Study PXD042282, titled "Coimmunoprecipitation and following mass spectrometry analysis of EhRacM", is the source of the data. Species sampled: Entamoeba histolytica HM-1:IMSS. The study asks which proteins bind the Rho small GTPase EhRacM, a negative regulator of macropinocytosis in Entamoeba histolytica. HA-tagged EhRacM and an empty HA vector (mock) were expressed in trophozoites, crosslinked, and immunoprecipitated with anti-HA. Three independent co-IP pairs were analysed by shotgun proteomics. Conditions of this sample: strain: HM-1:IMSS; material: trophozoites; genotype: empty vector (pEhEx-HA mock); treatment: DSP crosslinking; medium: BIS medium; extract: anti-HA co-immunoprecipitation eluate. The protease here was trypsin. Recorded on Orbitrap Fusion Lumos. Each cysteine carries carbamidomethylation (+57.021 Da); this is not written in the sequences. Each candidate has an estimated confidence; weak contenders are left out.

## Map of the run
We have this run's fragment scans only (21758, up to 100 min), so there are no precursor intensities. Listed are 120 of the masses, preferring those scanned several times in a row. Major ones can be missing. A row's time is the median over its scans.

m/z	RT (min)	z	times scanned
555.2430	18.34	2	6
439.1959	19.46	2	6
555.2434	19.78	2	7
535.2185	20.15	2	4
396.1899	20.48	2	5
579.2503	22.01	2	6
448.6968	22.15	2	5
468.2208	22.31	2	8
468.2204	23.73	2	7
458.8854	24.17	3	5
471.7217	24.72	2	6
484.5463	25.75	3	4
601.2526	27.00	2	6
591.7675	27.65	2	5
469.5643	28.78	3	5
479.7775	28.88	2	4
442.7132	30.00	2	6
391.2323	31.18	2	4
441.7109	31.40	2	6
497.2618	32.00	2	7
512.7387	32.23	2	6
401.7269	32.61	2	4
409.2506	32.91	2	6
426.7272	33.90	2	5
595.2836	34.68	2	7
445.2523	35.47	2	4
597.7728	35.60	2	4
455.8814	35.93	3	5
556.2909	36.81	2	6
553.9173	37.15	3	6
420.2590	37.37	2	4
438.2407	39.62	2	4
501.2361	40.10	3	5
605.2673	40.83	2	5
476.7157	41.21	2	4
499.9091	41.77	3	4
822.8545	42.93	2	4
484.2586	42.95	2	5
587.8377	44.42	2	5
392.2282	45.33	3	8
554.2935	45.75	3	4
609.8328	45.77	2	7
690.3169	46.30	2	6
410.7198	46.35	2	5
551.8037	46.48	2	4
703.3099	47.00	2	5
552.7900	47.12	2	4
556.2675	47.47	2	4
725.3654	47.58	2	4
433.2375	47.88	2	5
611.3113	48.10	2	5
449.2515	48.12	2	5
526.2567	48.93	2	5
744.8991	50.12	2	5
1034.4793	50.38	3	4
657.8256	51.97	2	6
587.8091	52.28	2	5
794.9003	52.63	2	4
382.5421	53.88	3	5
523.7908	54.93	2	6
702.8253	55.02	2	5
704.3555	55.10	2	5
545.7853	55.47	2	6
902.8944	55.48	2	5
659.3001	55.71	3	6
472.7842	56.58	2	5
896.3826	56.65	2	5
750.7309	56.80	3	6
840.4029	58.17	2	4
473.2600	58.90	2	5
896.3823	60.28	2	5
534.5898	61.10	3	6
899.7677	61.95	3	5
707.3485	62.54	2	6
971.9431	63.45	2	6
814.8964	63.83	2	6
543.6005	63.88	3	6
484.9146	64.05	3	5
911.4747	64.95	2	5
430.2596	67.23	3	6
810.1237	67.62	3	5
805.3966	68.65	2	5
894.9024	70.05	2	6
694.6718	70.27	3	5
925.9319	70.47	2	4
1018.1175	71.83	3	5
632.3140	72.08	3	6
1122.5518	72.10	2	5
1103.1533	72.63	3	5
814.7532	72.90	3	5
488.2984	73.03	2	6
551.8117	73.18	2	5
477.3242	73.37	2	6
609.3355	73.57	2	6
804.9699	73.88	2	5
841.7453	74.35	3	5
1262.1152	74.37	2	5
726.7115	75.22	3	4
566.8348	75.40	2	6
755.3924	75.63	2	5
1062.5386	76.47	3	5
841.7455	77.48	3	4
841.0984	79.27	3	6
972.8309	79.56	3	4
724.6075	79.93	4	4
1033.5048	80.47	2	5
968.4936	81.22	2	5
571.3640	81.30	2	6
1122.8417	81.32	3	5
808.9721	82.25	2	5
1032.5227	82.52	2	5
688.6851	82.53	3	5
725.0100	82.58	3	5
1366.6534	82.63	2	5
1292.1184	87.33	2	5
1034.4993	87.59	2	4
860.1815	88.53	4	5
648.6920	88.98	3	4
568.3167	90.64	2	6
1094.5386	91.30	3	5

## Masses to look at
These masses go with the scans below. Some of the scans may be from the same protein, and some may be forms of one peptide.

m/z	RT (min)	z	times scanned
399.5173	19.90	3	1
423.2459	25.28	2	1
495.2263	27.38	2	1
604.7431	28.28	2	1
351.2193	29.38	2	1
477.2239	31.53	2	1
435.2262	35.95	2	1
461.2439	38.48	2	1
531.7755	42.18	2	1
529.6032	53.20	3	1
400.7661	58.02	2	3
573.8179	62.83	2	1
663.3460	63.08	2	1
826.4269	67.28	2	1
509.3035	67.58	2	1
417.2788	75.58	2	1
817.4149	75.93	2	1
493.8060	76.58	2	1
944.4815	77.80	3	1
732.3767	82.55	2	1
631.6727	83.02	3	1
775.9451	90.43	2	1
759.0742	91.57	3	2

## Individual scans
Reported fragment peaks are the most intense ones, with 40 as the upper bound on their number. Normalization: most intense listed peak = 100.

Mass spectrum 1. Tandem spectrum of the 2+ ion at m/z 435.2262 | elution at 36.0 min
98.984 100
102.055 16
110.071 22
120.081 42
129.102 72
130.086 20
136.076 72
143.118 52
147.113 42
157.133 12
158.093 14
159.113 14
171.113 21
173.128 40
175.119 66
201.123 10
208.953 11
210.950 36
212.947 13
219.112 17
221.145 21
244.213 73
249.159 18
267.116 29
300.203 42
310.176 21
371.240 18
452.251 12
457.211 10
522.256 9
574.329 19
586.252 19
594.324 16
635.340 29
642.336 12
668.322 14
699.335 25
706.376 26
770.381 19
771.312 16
Peaks accounted for:
m/z 147.113: y1
m/z 310.176: y2
m/z 457.211: y3
m/z 586.252: y4
m/z 699.335: y5
m/z 770.381: y6
m/z 171.113: b2
m/z 129.102: y1-H2O
m/z 130.086: y1-NH3
m/z 522.256: y4-CH4SO
m/z 635.340: y5-CH4SO
m/z 706.376: y6-CH4SO
m/z 143.118: a2
m/z 102.055: imm E
m/z 136.076: imm Y
Likeliest peptide: VAIEM(+15.99)YK
Assignment confidence: secure

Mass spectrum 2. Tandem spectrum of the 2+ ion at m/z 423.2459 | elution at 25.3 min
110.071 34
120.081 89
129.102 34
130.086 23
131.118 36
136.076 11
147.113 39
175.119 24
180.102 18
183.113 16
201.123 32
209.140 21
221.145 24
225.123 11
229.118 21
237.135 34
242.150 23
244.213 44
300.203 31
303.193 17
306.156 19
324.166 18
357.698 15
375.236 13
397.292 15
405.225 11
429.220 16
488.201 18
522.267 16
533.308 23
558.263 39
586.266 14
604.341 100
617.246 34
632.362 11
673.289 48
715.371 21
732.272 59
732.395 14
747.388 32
Peaks accounted for:
m/z 175.119: y1
m/z 375.236: y3
m/z 533.308: y5
m/z 604.341: y6
m/z 732.395: y7
m/z 242.150: b2
m/z 715.371: y7-NH3
m/z 357.698: y7-H2O^2
m/z 225.123: b2-NH3
Likeliest peptide: LQASATVR
Assignment confidence: secure

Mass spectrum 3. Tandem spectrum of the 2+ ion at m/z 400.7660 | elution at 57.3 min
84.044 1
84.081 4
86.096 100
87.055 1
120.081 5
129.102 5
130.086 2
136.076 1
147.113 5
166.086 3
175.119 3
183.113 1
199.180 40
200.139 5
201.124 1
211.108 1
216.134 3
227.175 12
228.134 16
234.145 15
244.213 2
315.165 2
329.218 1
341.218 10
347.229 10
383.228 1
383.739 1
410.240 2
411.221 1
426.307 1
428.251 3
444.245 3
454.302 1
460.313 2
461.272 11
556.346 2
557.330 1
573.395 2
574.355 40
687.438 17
Peaks accounted for:
m/z 147.113: y1
m/z 234.145: y2
m/z 347.229: y3
m/z 460.313: y4
m/z 574.355: y5
m/z 687.438: y6
m/z 227.175: b2
m/z 341.218: b3
m/z 454.302: b4
m/z 129.102: y1-H2O
m/z 130.086: y1-NH3
m/z 216.134: y2-H2O
m/z 329.218: y3-H2O
m/z 556.346: y5-H2O
m/z 557.330: y5-NH3
m/z 199.180: a2
m/z 426.307: a4
m/z 183.113: int. LS-H2O
m/z 200.139: int. LN-CO
m/z 201.124: int. LS
m/z 228.134: int. LN
m/z 428.251: int. NILS
m/z 84.081: imm K-NH3
m/z 86.096: imm L/I
m/z 87.055: imm N
Likeliest peptide: LLNILSK
Assignment confidence: outside chance
Also possible: LINIISK - outside chance; LLLNLSK - outside chance

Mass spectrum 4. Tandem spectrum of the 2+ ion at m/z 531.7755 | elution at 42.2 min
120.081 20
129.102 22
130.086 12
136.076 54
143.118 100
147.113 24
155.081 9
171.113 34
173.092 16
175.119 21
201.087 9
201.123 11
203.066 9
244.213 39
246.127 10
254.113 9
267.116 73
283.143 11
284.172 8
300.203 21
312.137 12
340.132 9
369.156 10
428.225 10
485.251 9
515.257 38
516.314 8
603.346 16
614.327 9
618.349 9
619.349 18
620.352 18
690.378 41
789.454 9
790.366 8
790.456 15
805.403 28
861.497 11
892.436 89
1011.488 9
Peaks accounted for:
m/z 175.119: y1
m/z 516.314: y4
m/z 603.346: y5
m/z 690.378: y6
m/z 805.403: y7
m/z 892.436: y8
m/z 171.113: b2
m/z 143.118: a2
Likeliest peptide: GLSDSSELVR
Assignment confidence: secure

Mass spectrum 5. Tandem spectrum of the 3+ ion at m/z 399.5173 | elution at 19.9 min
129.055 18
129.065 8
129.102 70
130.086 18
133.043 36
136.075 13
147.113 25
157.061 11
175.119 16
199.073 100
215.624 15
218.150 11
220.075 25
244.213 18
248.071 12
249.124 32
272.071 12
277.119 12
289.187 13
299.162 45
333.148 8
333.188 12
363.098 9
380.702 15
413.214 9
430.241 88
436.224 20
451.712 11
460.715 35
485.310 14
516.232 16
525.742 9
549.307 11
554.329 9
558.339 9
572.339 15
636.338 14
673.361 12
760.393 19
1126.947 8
Peaks accounted for:
m/z 175.119: y1
m/z 333.188: y3
m/z 430.241: y4
m/z 215.624: y4^2
m/z 558.339: y5
m/z 673.361: y6
m/z 760.393: y7
m/z 380.702: y7^2
m/z 460.715: y8^2
m/z 277.119: b2
m/z 413.214: y4-NH3
m/z 451.712: y8-H2O^2
m/z 516.232: y9-H2O^2
m/z 249.124: a2
m/z 363.098: int. CSD
m/z 133.043: imm C(cam)
Likeliest peptide: FECSDKPASR
Assignment confidence: secure
Apparently also in the isolation window: CSIM(+15.99)AAK, charge 2, m/z 398.69; its peaks: y1 147.113, y2 218.150, b2 248.071, y3 289.187, y4 436.224, y5 549.307, y6 636.338

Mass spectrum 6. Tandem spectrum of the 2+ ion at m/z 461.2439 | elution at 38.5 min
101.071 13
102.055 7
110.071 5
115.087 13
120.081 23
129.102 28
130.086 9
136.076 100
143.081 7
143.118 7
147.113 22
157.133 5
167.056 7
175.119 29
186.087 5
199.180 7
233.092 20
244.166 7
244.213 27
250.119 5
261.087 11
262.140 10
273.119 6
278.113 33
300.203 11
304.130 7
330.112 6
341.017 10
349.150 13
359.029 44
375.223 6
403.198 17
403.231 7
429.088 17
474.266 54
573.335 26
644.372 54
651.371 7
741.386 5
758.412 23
Peaks accounted for:
m/z 175.119: y1
m/z 403.231: y3
m/z 474.266: y4
m/z 573.335: y5
m/z 644.372: y6
m/z 758.412: y7
m/z 278.113: b2
m/z 349.150: b3
m/z 273.119: y2-NH3
m/z 741.386: y7-NH3
m/z 261.087: b2-NH3
m/z 250.119: a2
m/z 186.087: int. NA
m/z 136.076: imm Y
Likeliest peptide: YNAVALDR
Assignment confidence: secure

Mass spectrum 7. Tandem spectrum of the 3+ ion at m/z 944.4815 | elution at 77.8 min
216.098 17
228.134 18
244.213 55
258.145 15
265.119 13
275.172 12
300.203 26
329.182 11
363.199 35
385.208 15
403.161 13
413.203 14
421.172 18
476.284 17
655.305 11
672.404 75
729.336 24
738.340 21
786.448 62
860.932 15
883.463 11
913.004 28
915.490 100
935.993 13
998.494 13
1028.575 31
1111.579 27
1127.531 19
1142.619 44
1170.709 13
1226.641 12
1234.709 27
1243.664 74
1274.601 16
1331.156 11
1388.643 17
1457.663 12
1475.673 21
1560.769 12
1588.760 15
Peaks accounted for:
m/z 363.199: y3
m/z 476.284: y4
m/z 672.404: y6
m/z 786.448: y7
m/z 915.490: y8
m/z 1028.575: y9
m/z 1142.619: y10
m/z 1243.664: y11
m/z 1331.156: y23^2
m/z 228.134: b3
m/z 883.463: b8
m/z 1127.531: b10
m/z 1274.601: b11
m/z 1388.643: b12
m/z 1475.673: b13
m/z 738.340: b13^2
m/z 1588.760: b14
m/z 1226.641: y11-NH3
m/z 1457.663: b13-H2O
m/z 729.336: b13-H2O^2
m/z 1560.769: a14
m/z 216.098: int. TN
m/z 329.182: int. ITN
Likeliest peptide: AVGEEQLREDFNSITNLENPVITSR
Assignment confidence: secure

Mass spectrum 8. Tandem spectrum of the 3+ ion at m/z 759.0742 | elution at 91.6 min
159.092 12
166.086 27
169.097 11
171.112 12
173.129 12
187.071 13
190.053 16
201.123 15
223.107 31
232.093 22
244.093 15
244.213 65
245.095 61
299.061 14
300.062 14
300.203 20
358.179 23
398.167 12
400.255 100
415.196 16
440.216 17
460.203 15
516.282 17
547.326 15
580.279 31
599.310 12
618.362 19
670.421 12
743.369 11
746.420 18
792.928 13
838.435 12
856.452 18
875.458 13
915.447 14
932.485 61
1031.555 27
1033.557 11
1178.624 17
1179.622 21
Peaks accounted for:
m/z 400.255: y4
m/z 547.326: y5
m/z 618.362: y6
m/z 746.420: y7
m/z 875.458: y8
m/z 932.485: y9
m/z 1031.555: y10
m/z 516.282: y10^2
m/z 1178.624: y11
m/z 415.196: b5
m/z 599.310: b7
m/z 743.369: b9
m/z 856.452: b10
m/z 915.447: y9-NH3
m/z 398.167: b5-NH3
m/z 838.435: b10-H2O
m/z 171.112: int. IG
m/z 173.129: int. SL-CO
m/z 187.071: int. GE
m/z 201.123: int. SL
m/z 1179.622: y11 isotope
Likeliest peptide: AAASNAIGSLIQFVGEQAFPGVK
Assignment confidence: secure

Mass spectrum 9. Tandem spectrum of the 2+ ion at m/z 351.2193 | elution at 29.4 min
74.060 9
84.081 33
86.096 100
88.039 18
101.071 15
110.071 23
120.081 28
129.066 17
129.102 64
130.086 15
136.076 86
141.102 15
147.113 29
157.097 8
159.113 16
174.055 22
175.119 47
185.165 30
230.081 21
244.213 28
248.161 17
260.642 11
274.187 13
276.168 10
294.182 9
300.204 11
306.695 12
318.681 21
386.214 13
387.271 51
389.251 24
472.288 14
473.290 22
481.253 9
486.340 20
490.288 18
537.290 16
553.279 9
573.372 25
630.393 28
Peaks accounted for:
m/z 175.119: y1
m/z 274.187: y2
m/z 387.271: y3
m/z 486.340: y4
m/z 573.372: y5
m/z 630.393: y6
m/z 129.066: b2
m/z 306.695: y6-H2O^2
m/z 101.071: a2
m/z 86.096: imm L/I
Likeliest peptide: AGSVLVR
Assignment confidence: secure

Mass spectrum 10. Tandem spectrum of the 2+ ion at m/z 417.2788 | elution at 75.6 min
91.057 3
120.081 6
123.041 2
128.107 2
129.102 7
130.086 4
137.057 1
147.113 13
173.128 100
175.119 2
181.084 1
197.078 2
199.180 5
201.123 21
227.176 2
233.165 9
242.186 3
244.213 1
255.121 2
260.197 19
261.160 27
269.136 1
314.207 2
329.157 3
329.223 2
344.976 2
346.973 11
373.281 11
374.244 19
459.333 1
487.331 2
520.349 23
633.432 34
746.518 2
Peaks accounted for:
m/z 147.113: y1
m/z 260.197: y2
m/z 373.281: y3
m/z 520.349: y4
m/z 633.432: y5
m/z 746.518: y6
m/z 201.123: b2
m/z 314.207: b3
m/z 129.102: y1-H2O
m/z 130.086: y1-NH3
m/z 242.186: y2-H2O
m/z 173.128: a2
m/z 199.180: int. LI-CO
m/z 227.176: int. LI
m/z 233.165: int. IF-CO
m/z 261.160: int. IF
m/z 374.244: int. LIF
m/z 487.331: int. LIFL
m/z 120.081: imm F
Likeliest peptide: SLIFLLK
Assignment confidence: probable

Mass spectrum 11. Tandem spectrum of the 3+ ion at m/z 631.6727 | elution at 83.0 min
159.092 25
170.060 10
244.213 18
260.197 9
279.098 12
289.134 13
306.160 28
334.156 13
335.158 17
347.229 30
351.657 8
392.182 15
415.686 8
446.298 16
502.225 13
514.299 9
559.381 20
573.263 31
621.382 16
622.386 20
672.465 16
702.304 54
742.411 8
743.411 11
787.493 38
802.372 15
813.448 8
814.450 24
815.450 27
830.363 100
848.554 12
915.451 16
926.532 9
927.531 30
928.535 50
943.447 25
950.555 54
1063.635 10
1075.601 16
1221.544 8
Peaks accounted for:
m/z 260.197: y2
m/z 347.229: y3
m/z 446.298: y4
m/z 559.381: y5
m/z 672.465: y6
m/z 787.493: y7
m/z 950.555: y8
m/z 1063.635: y9
m/z 502.225: b4
m/z 573.263: b5
m/z 702.304: b6
m/z 351.657: b6^2
m/z 830.363: b7
m/z 415.686: b7^2
m/z 943.447: b8
m/z 1221.544: b10
m/z 802.372: a7
m/z 915.451: a8
m/z 279.098: int. YD
m/z 392.182: int. IYD
Likeliest peptide: SREEAEQIYDILVSIK
Assignment confidence: secure
Apparently also in the isolation window: WFLALDEIPR, charge 2, m/z 630.34; its peaks: b2 334.156, y4 514.299, y6 742.411, y7 813.448, y8 926.532

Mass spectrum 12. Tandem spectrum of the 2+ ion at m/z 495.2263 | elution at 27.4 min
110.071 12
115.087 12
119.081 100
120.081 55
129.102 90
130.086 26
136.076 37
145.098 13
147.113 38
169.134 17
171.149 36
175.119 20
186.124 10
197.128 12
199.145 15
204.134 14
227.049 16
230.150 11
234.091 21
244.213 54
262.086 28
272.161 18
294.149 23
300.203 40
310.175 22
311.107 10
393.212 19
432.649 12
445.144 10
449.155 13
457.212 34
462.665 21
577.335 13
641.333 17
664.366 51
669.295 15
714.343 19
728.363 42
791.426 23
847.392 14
Peaks accounted for:
m/z 147.113: y1
m/z 294.149: y2
m/z 457.212: y3
m/z 641.333: y5
m/z 728.363: y6
m/z 262.086: b2
m/z 129.102: y1-H2O
m/z 130.086: y1-NH3
m/z 230.150: y2-CH4SO
m/z 393.212: y3-CH4SO
m/z 577.335: y5-CH4SO
m/z 664.366: y6-CH4SO
m/z 234.091: a2
m/z 272.161: int. SAI
m/z 136.076: imm Y
Likeliest peptide: TCSAIYM(+15.99)K
Assignment confidence: secure

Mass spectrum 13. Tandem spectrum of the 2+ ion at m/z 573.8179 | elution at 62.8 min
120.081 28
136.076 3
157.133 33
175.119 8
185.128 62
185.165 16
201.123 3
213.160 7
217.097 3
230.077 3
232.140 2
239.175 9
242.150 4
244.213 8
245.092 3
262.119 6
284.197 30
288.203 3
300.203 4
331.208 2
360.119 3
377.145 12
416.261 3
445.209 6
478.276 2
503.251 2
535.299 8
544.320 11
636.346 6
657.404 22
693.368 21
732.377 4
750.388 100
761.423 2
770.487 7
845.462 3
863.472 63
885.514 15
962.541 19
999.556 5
Peaks accounted for:
m/z 175.119: y1
m/z 288.203: y2
m/z 416.261: y3
m/z 544.320: y4
m/z 657.404: y5
m/z 770.487: y6
m/z 885.514: y7
m/z 999.556: y8
m/z 262.119: b2
m/z 377.145: b3
m/z 245.092: b2-NH3
m/z 360.119: b3-NH3
m/z 120.081: imm F
Likeliest peptide: FNDIIQQLR
Assignment confidence: secure
Apparently also in the isolation window: ALVLGGTGFVGR, charge 2, m/z 573.84; its peaks: b2 185.128, y2 232.140, b3 284.197, y3 331.208, y4 478.276, y5 535.299, y6 636.346, y7 693.368, y8 750.388, y9 863.472, y10 962.541

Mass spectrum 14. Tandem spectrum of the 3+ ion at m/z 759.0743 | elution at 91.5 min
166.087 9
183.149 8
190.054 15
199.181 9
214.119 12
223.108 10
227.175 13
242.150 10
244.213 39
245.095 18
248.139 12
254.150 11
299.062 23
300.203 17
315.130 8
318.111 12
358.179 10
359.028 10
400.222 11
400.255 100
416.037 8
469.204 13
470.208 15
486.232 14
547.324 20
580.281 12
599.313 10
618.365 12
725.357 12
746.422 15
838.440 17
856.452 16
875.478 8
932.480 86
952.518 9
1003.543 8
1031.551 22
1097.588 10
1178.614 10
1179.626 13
The same precursor as scan 8 and at about the same time. Recurring here: scan 8's b10, y4, y5, y6, y7, y9, y10 and y11.
Peaks accounted for:
m/z 400.255: y4
m/z 547.324: y5
m/z 618.365: y6
m/z 746.422: y7
m/z 932.480: y9
m/z 1031.551: y10
m/z 1178.614: y11
m/z 214.119: b3
m/z 486.232: b6
m/z 599.313: b7
m/z 856.452: b10
m/z 1097.588: b12
m/z 469.204: b6-NH3
m/z 725.357: b9-H2O
m/z 838.440: b10-H2O
m/z 952.518: b11-NH3
m/z 199.181: int. LI-CO
m/z 227.175: int. LI
m/z 242.150: int. IQ
m/z 254.150: int. PGV
m/z 315.130: int. GEQ
m/z 1179.626: y11 isotope
Likeliest peptide: AAASNAIGSLIQFVGEQAFPGVK
Assignment confidence: secure

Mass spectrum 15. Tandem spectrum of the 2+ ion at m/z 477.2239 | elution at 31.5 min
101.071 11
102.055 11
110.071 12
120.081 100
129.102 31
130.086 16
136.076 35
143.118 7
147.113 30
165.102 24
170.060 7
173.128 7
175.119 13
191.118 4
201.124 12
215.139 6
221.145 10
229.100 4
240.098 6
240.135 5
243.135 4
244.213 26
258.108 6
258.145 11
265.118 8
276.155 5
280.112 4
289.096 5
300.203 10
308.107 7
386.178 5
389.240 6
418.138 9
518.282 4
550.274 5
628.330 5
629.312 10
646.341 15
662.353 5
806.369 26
Peaks accounted for:
m/z 147.113: y1
m/z 276.155: y2
m/z 389.240: y3
m/z 518.282: y4
m/z 646.341: y5
m/z 806.369: y6
m/z 308.107: b2
m/z 129.102: y1-H2O
m/z 130.086: y1-NH3
m/z 258.145: y2-H2O
m/z 628.330: y5-H2O
m/z 629.312: y5-NH3
m/z 280.112: a2
m/z 215.139: int. EI-CO
m/z 240.098: int. QE-H2O
m/z 243.135: int. EI
m/z 258.108: int. QE
m/z 289.096: int. CQ
m/z 418.138: int. CQE
m/z 101.071: imm Q
m/z 102.055: imm E
m/z 120.081: imm F
Likeliest peptide: FCQEIEK
Assignment confidence: secure

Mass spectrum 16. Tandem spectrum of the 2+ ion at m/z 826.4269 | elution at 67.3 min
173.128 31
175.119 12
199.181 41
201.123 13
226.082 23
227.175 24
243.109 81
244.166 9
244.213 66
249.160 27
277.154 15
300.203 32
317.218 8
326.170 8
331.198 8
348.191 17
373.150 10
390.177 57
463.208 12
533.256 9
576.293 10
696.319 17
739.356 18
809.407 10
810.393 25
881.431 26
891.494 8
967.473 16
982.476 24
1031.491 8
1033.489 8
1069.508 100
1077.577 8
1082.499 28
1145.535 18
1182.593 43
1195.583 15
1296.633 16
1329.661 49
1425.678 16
Peaks accounted for:
m/z 244.166: y2
m/z 331.198: y3
m/z 533.256: y5
m/z 696.319: y6
m/z 809.407: y7
m/z 967.473: y9
m/z 1082.499: y10
m/z 1195.583: y11
m/z 1296.633: y12
m/z 1425.678: y13
m/z 227.175: b2
m/z 199.181: a2
m/z 348.191: int. AIY
Likeliest peptide: LLETLDSAIYSDSPK
Assignment confidence: secure

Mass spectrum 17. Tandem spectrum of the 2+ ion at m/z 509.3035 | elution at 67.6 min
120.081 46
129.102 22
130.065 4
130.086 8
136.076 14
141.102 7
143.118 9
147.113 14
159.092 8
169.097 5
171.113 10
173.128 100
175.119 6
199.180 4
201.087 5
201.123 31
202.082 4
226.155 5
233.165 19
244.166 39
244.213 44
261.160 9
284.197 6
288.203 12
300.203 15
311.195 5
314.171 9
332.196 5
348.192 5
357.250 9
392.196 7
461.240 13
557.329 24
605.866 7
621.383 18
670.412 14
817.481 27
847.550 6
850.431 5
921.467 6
Peaks accounted for:
m/z 147.113: y1
m/z 244.166: y2
m/z 357.250: y3
m/z 557.329: y5
m/z 670.412: y6
m/z 817.481: y7
m/z 201.123: b2
m/z 348.192: b3
m/z 129.102: y1-H2O
m/z 130.086: y1-NH3
m/z 226.155: y2-H2O
m/z 173.128: a2
m/z 201.087: int. AE
m/z 233.165: int. IF-CO
m/z 261.160: int. IF
m/z 314.171: int. IAE
m/z 332.196: int. FIA
m/z 461.240: int. FIAE
m/z 120.081: imm F
Likeliest peptide: SIFIAELPK
Assignment confidence: secure

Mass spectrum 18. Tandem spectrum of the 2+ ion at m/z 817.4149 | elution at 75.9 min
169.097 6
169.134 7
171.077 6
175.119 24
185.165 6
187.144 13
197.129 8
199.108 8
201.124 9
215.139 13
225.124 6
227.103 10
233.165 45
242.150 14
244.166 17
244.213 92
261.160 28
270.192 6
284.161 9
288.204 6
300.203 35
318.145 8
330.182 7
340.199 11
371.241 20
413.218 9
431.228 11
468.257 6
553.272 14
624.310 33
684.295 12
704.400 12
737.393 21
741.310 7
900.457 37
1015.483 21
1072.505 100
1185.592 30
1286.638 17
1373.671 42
Peaks accounted for:
m/z 175.119: y1
m/z 553.272: y4
m/z 624.310: y5
m/z 737.393: y6
m/z 900.457: y7
m/z 1015.483: y8
m/z 1072.505: y9
m/z 1185.592: y10
m/z 1286.638: y11
m/z 1373.671: y12
m/z 261.160: b2
m/z 330.182: b3-H2O
m/z 431.228: b4-H2O
m/z 233.165: a2
m/z 187.144: int. TL-CO
m/z 197.129: int. TL-H2O
m/z 215.139: int. TL
Likeliest peptide: LFSTLGDYIASYQR
Assignment confidence: secure

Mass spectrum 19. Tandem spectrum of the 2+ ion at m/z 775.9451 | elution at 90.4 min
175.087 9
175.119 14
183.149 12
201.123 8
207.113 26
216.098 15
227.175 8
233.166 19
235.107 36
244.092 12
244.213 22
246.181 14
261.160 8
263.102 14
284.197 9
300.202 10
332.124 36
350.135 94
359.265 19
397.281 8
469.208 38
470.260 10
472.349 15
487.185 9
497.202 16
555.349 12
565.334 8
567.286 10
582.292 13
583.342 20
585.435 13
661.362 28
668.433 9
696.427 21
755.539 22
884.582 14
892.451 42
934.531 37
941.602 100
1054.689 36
Peaks accounted for:
m/z 246.181: y2
m/z 359.265: y3
m/z 472.349: y4
m/z 585.435: y5
m/z 755.539: y7
m/z 884.582: y8
m/z 941.602: y9
m/z 1054.689: y10
m/z 235.107: b2
m/z 350.135: b3
m/z 497.202: b4
m/z 332.124: b3-H2O
m/z 207.113: a2
m/z 469.208: a4
m/z 227.175: int. LL
m/z 233.166: int. FI-CO
m/z 244.092: int. GEG
m/z 261.160: int. FI
m/z 263.102: int. DF
m/z 284.197: int. GLL
m/z 397.281: int. GLLL
Likeliest peptide: FSDFIGEGLLLIVK
Assignment confidence: secure

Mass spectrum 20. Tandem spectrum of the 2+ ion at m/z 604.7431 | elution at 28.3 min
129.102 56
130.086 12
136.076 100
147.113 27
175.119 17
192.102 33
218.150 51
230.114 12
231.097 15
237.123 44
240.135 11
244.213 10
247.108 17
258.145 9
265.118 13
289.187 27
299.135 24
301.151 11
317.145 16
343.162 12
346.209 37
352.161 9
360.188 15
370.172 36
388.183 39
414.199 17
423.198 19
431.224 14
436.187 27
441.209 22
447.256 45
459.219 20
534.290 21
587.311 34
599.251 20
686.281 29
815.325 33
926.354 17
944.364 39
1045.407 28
Peaks accounted for:
m/z 147.113: y1
m/z 436.187: y3
m/z 599.251: y4
m/z 686.281: y5
m/z 815.325: y6
m/z 944.364: y7
m/z 1045.407: y8
m/z 265.118: b2
m/z 129.102: y1-H2O
m/z 130.086: y1-NH3
m/z 258.145: y2-H2O
m/z 926.354: y7-H2O
m/z 247.108: b2-H2O
m/z 237.123: a2
m/z 136.076: imm Y
Likeliest peptide: YTEESYCEK
Assignment confidence: secure

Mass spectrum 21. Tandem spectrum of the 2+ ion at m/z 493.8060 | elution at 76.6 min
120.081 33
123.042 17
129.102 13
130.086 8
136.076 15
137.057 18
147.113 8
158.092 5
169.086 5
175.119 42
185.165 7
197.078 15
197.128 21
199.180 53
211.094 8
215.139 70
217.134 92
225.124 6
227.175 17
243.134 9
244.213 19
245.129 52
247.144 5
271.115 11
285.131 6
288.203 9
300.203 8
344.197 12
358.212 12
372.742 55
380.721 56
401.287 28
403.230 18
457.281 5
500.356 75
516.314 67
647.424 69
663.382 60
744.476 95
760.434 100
Peaks accounted for:
m/z 175.119: y1
m/z 403.230: y3
m/z 516.314: y4
m/z 663.382: y5
m/z 760.434: y6
m/z 380.721: y6^2
m/z 227.175: b2
m/z 158.092: y1-NH3
m/z 199.180: a2
m/z 358.212: int. LPF
m/z 120.081: imm F
Likeliest peptide: ILPFLLDR
Assignment confidence: probable
Apparently also in the isolation window: ELPFVILR, charge 2, m/z 493.81; its peaks: b2 243.134, y2 288.203, y3 401.287, y4 500.356, y5 647.424, y6 744.476

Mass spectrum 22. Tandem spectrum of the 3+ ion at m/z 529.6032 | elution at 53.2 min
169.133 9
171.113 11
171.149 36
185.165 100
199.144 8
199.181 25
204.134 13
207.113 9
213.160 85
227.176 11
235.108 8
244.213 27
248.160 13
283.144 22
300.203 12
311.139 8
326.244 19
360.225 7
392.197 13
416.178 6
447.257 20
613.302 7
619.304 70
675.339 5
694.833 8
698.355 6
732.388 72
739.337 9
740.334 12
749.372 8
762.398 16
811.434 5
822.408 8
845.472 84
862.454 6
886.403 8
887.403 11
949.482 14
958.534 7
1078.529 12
Peaks accounted for:
m/z 248.160: y2
m/z 749.372: y6
m/z 862.454: y7
m/z 949.482: y8
m/z 1078.529: y9
m/z 613.302: y10^2
m/z 694.833: y11^2
m/z 199.144: b2
m/z 171.149: a2
Likeliest peptide: VVYFESIEKDETK
Assignment confidence: probable
Apparently also in the isolation window: VIILGDSGVGK, charge 2, m/z 529.32; its peaks: y2 204.134, b2 213.160, b3 326.244, y4 360.225, y5 447.257, y7 619.304, y8 732.388, y9 845.472

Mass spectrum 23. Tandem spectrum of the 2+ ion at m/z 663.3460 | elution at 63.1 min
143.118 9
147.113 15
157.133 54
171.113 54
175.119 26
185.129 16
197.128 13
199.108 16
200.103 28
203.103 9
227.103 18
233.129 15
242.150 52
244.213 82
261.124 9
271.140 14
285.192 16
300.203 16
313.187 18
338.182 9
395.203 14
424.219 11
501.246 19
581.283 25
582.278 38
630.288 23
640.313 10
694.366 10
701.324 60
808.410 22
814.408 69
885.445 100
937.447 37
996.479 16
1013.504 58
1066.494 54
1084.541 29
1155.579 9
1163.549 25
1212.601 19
Peaks accounted for:
m/z 175.119: y1
m/z 338.182: y2
m/z 501.246: y3
m/z 630.288: y4
m/z 701.324: y5
m/z 814.408: y6
m/z 885.445: y7
m/z 1013.504: y8
m/z 1084.541: y9
m/z 1155.579: y10
m/z 1212.601: y11
m/z 171.113: b2
m/z 242.150: b3
m/z 313.187: b4
m/z 996.479: y8-NH3
m/z 424.219: b5-NH3
m/z 143.118: a2
m/z 285.192: a4
m/z 157.133: int. AL-CO
m/z 185.129: int. AL
m/z 200.103: int. AQ
m/z 271.140: int. AAQ
Likeliest peptide: LGAAQALAEYYR
Assignment confidence: secure
Apparently also in the isolation window: YPEENLWGYR, charge 2, m/z 663.81; its peaks: b2 261.124, y3 395.203, y4 581.283, y5 694.366, y6 808.410, y7 937.447, y8 1066.494, y9 1163.549

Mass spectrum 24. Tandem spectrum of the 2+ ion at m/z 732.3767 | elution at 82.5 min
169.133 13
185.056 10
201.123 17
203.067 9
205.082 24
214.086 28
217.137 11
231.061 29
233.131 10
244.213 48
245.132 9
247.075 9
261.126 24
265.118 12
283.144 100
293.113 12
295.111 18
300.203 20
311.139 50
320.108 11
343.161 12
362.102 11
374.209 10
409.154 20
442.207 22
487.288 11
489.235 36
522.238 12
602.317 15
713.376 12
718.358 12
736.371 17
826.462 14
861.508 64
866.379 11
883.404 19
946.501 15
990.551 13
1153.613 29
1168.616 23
Peaks accounted for:
m/z 861.508: y7
m/z 990.551: y8
m/z 1153.613: y9
m/z 311.139: b2
m/z 283.144: a2
m/z 374.209: int. PYL
m/z 489.235: int. PYLD
m/z 602.317: int. PYLDI
Likeliest peptide: YFYEPYLDILK
Assignment confidence: probable

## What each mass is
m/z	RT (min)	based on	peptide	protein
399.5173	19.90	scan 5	FECSDKPASR	DUF1963 domain-containing protein (C4M1J6)
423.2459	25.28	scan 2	LQASATVR	HEAT repeat domain containing protein (C4M541)
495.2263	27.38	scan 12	TCSAIYM(+15.99)K	HEAT repeat domain containing protein (C4M541)
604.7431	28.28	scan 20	YTEESYCEK	HEAT repeat domain containing protein (C4M541)
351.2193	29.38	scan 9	AGSVLVR	HEAT repeat domain containing protein (C4M541)
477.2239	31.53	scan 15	FCQEIEK	HEAT repeat domain containing protein (C4M541)
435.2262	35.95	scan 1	VAIEM(+15.99)YK	HEAT repeat domain containing protein (C4M541)
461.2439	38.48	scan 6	YNAVALDR	HEAT repeat domain containing protein (C4M541)
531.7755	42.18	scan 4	GLSDSSELVR	HEAT repeat domain containing protein (C4M541)
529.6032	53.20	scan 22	VVYFESIEKDETK	DUF1963 domain-containing protein (C4M1J6)
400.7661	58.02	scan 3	LLNILSK (only a guess)	HEAT repeat domain containing protein (C4M541), if the peptide is right
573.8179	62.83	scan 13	FNDIIQQLR	HEAT repeat domain containing protein (C4M541)
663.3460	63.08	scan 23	LGAAQALAEYYR	HEAT repeat domain containing protein (C4M541)
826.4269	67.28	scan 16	LLETLDSAIYSDSPK	HEAT repeat domain containing protein (C4M541)
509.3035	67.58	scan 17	SIFIAELPK	HEAT repeat domain containing protein (C4M541)
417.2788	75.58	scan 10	SLIFLLK	HEAT repeat domain containing protein (C4M541)
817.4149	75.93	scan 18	LFSTLGDYIASYQR	HEAT repeat domain containing protein (C4M541)
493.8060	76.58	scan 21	ILPFLLDR	HEAT repeat domain containing protein (C4M541)
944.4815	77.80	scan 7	AVGEEQLREDFNSITNLENPVITSR	HEAT repeat domain containing protein (C4M541)
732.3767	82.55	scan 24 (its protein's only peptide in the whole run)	YFYEPYLDILK	TLDc domain-containing protein (C4LXF2) (rests on one peptide)
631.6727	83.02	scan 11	SREEAEQIYDILVSIK	HEAT repeat domain containing protein (C4M541)
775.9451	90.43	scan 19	FSDFIGEGLLLIVK	HEAT repeat domain containing protein (C4M541)
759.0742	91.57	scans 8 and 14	AAASNAIGSLIQFVGEQAFPGVK	HEAT repeat domain containing protein (C4M541)

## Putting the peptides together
- Scans 1, 2, 4, 6, 7, 8, 9, 10, 11, 12, 13, 14, 15, 16, 17, 18, 19, 20, 21 and 23: 19 peptides of HEAT repeat domain containing protein (EHI_078260, C4M541). These scans cover residues 58-65, 142-150, 267-274, 425-431, 642-649, 840-855, 887-895, 1038-1045, 1236-1258, 1275-1311, 1329-1352, 1358-1364, 1374-1388, 1672-1680, 1698-1711, 1830-1836 and 1913-1919 of its 2075 residues. Scan 3 may belong here too.
- Scans 5 and 22: 2 peptides of DUF1963 domain-containing protein (EHI_001180, C4M1J6). These scans cover residues 25-34 and 111-123 of its 267 residues.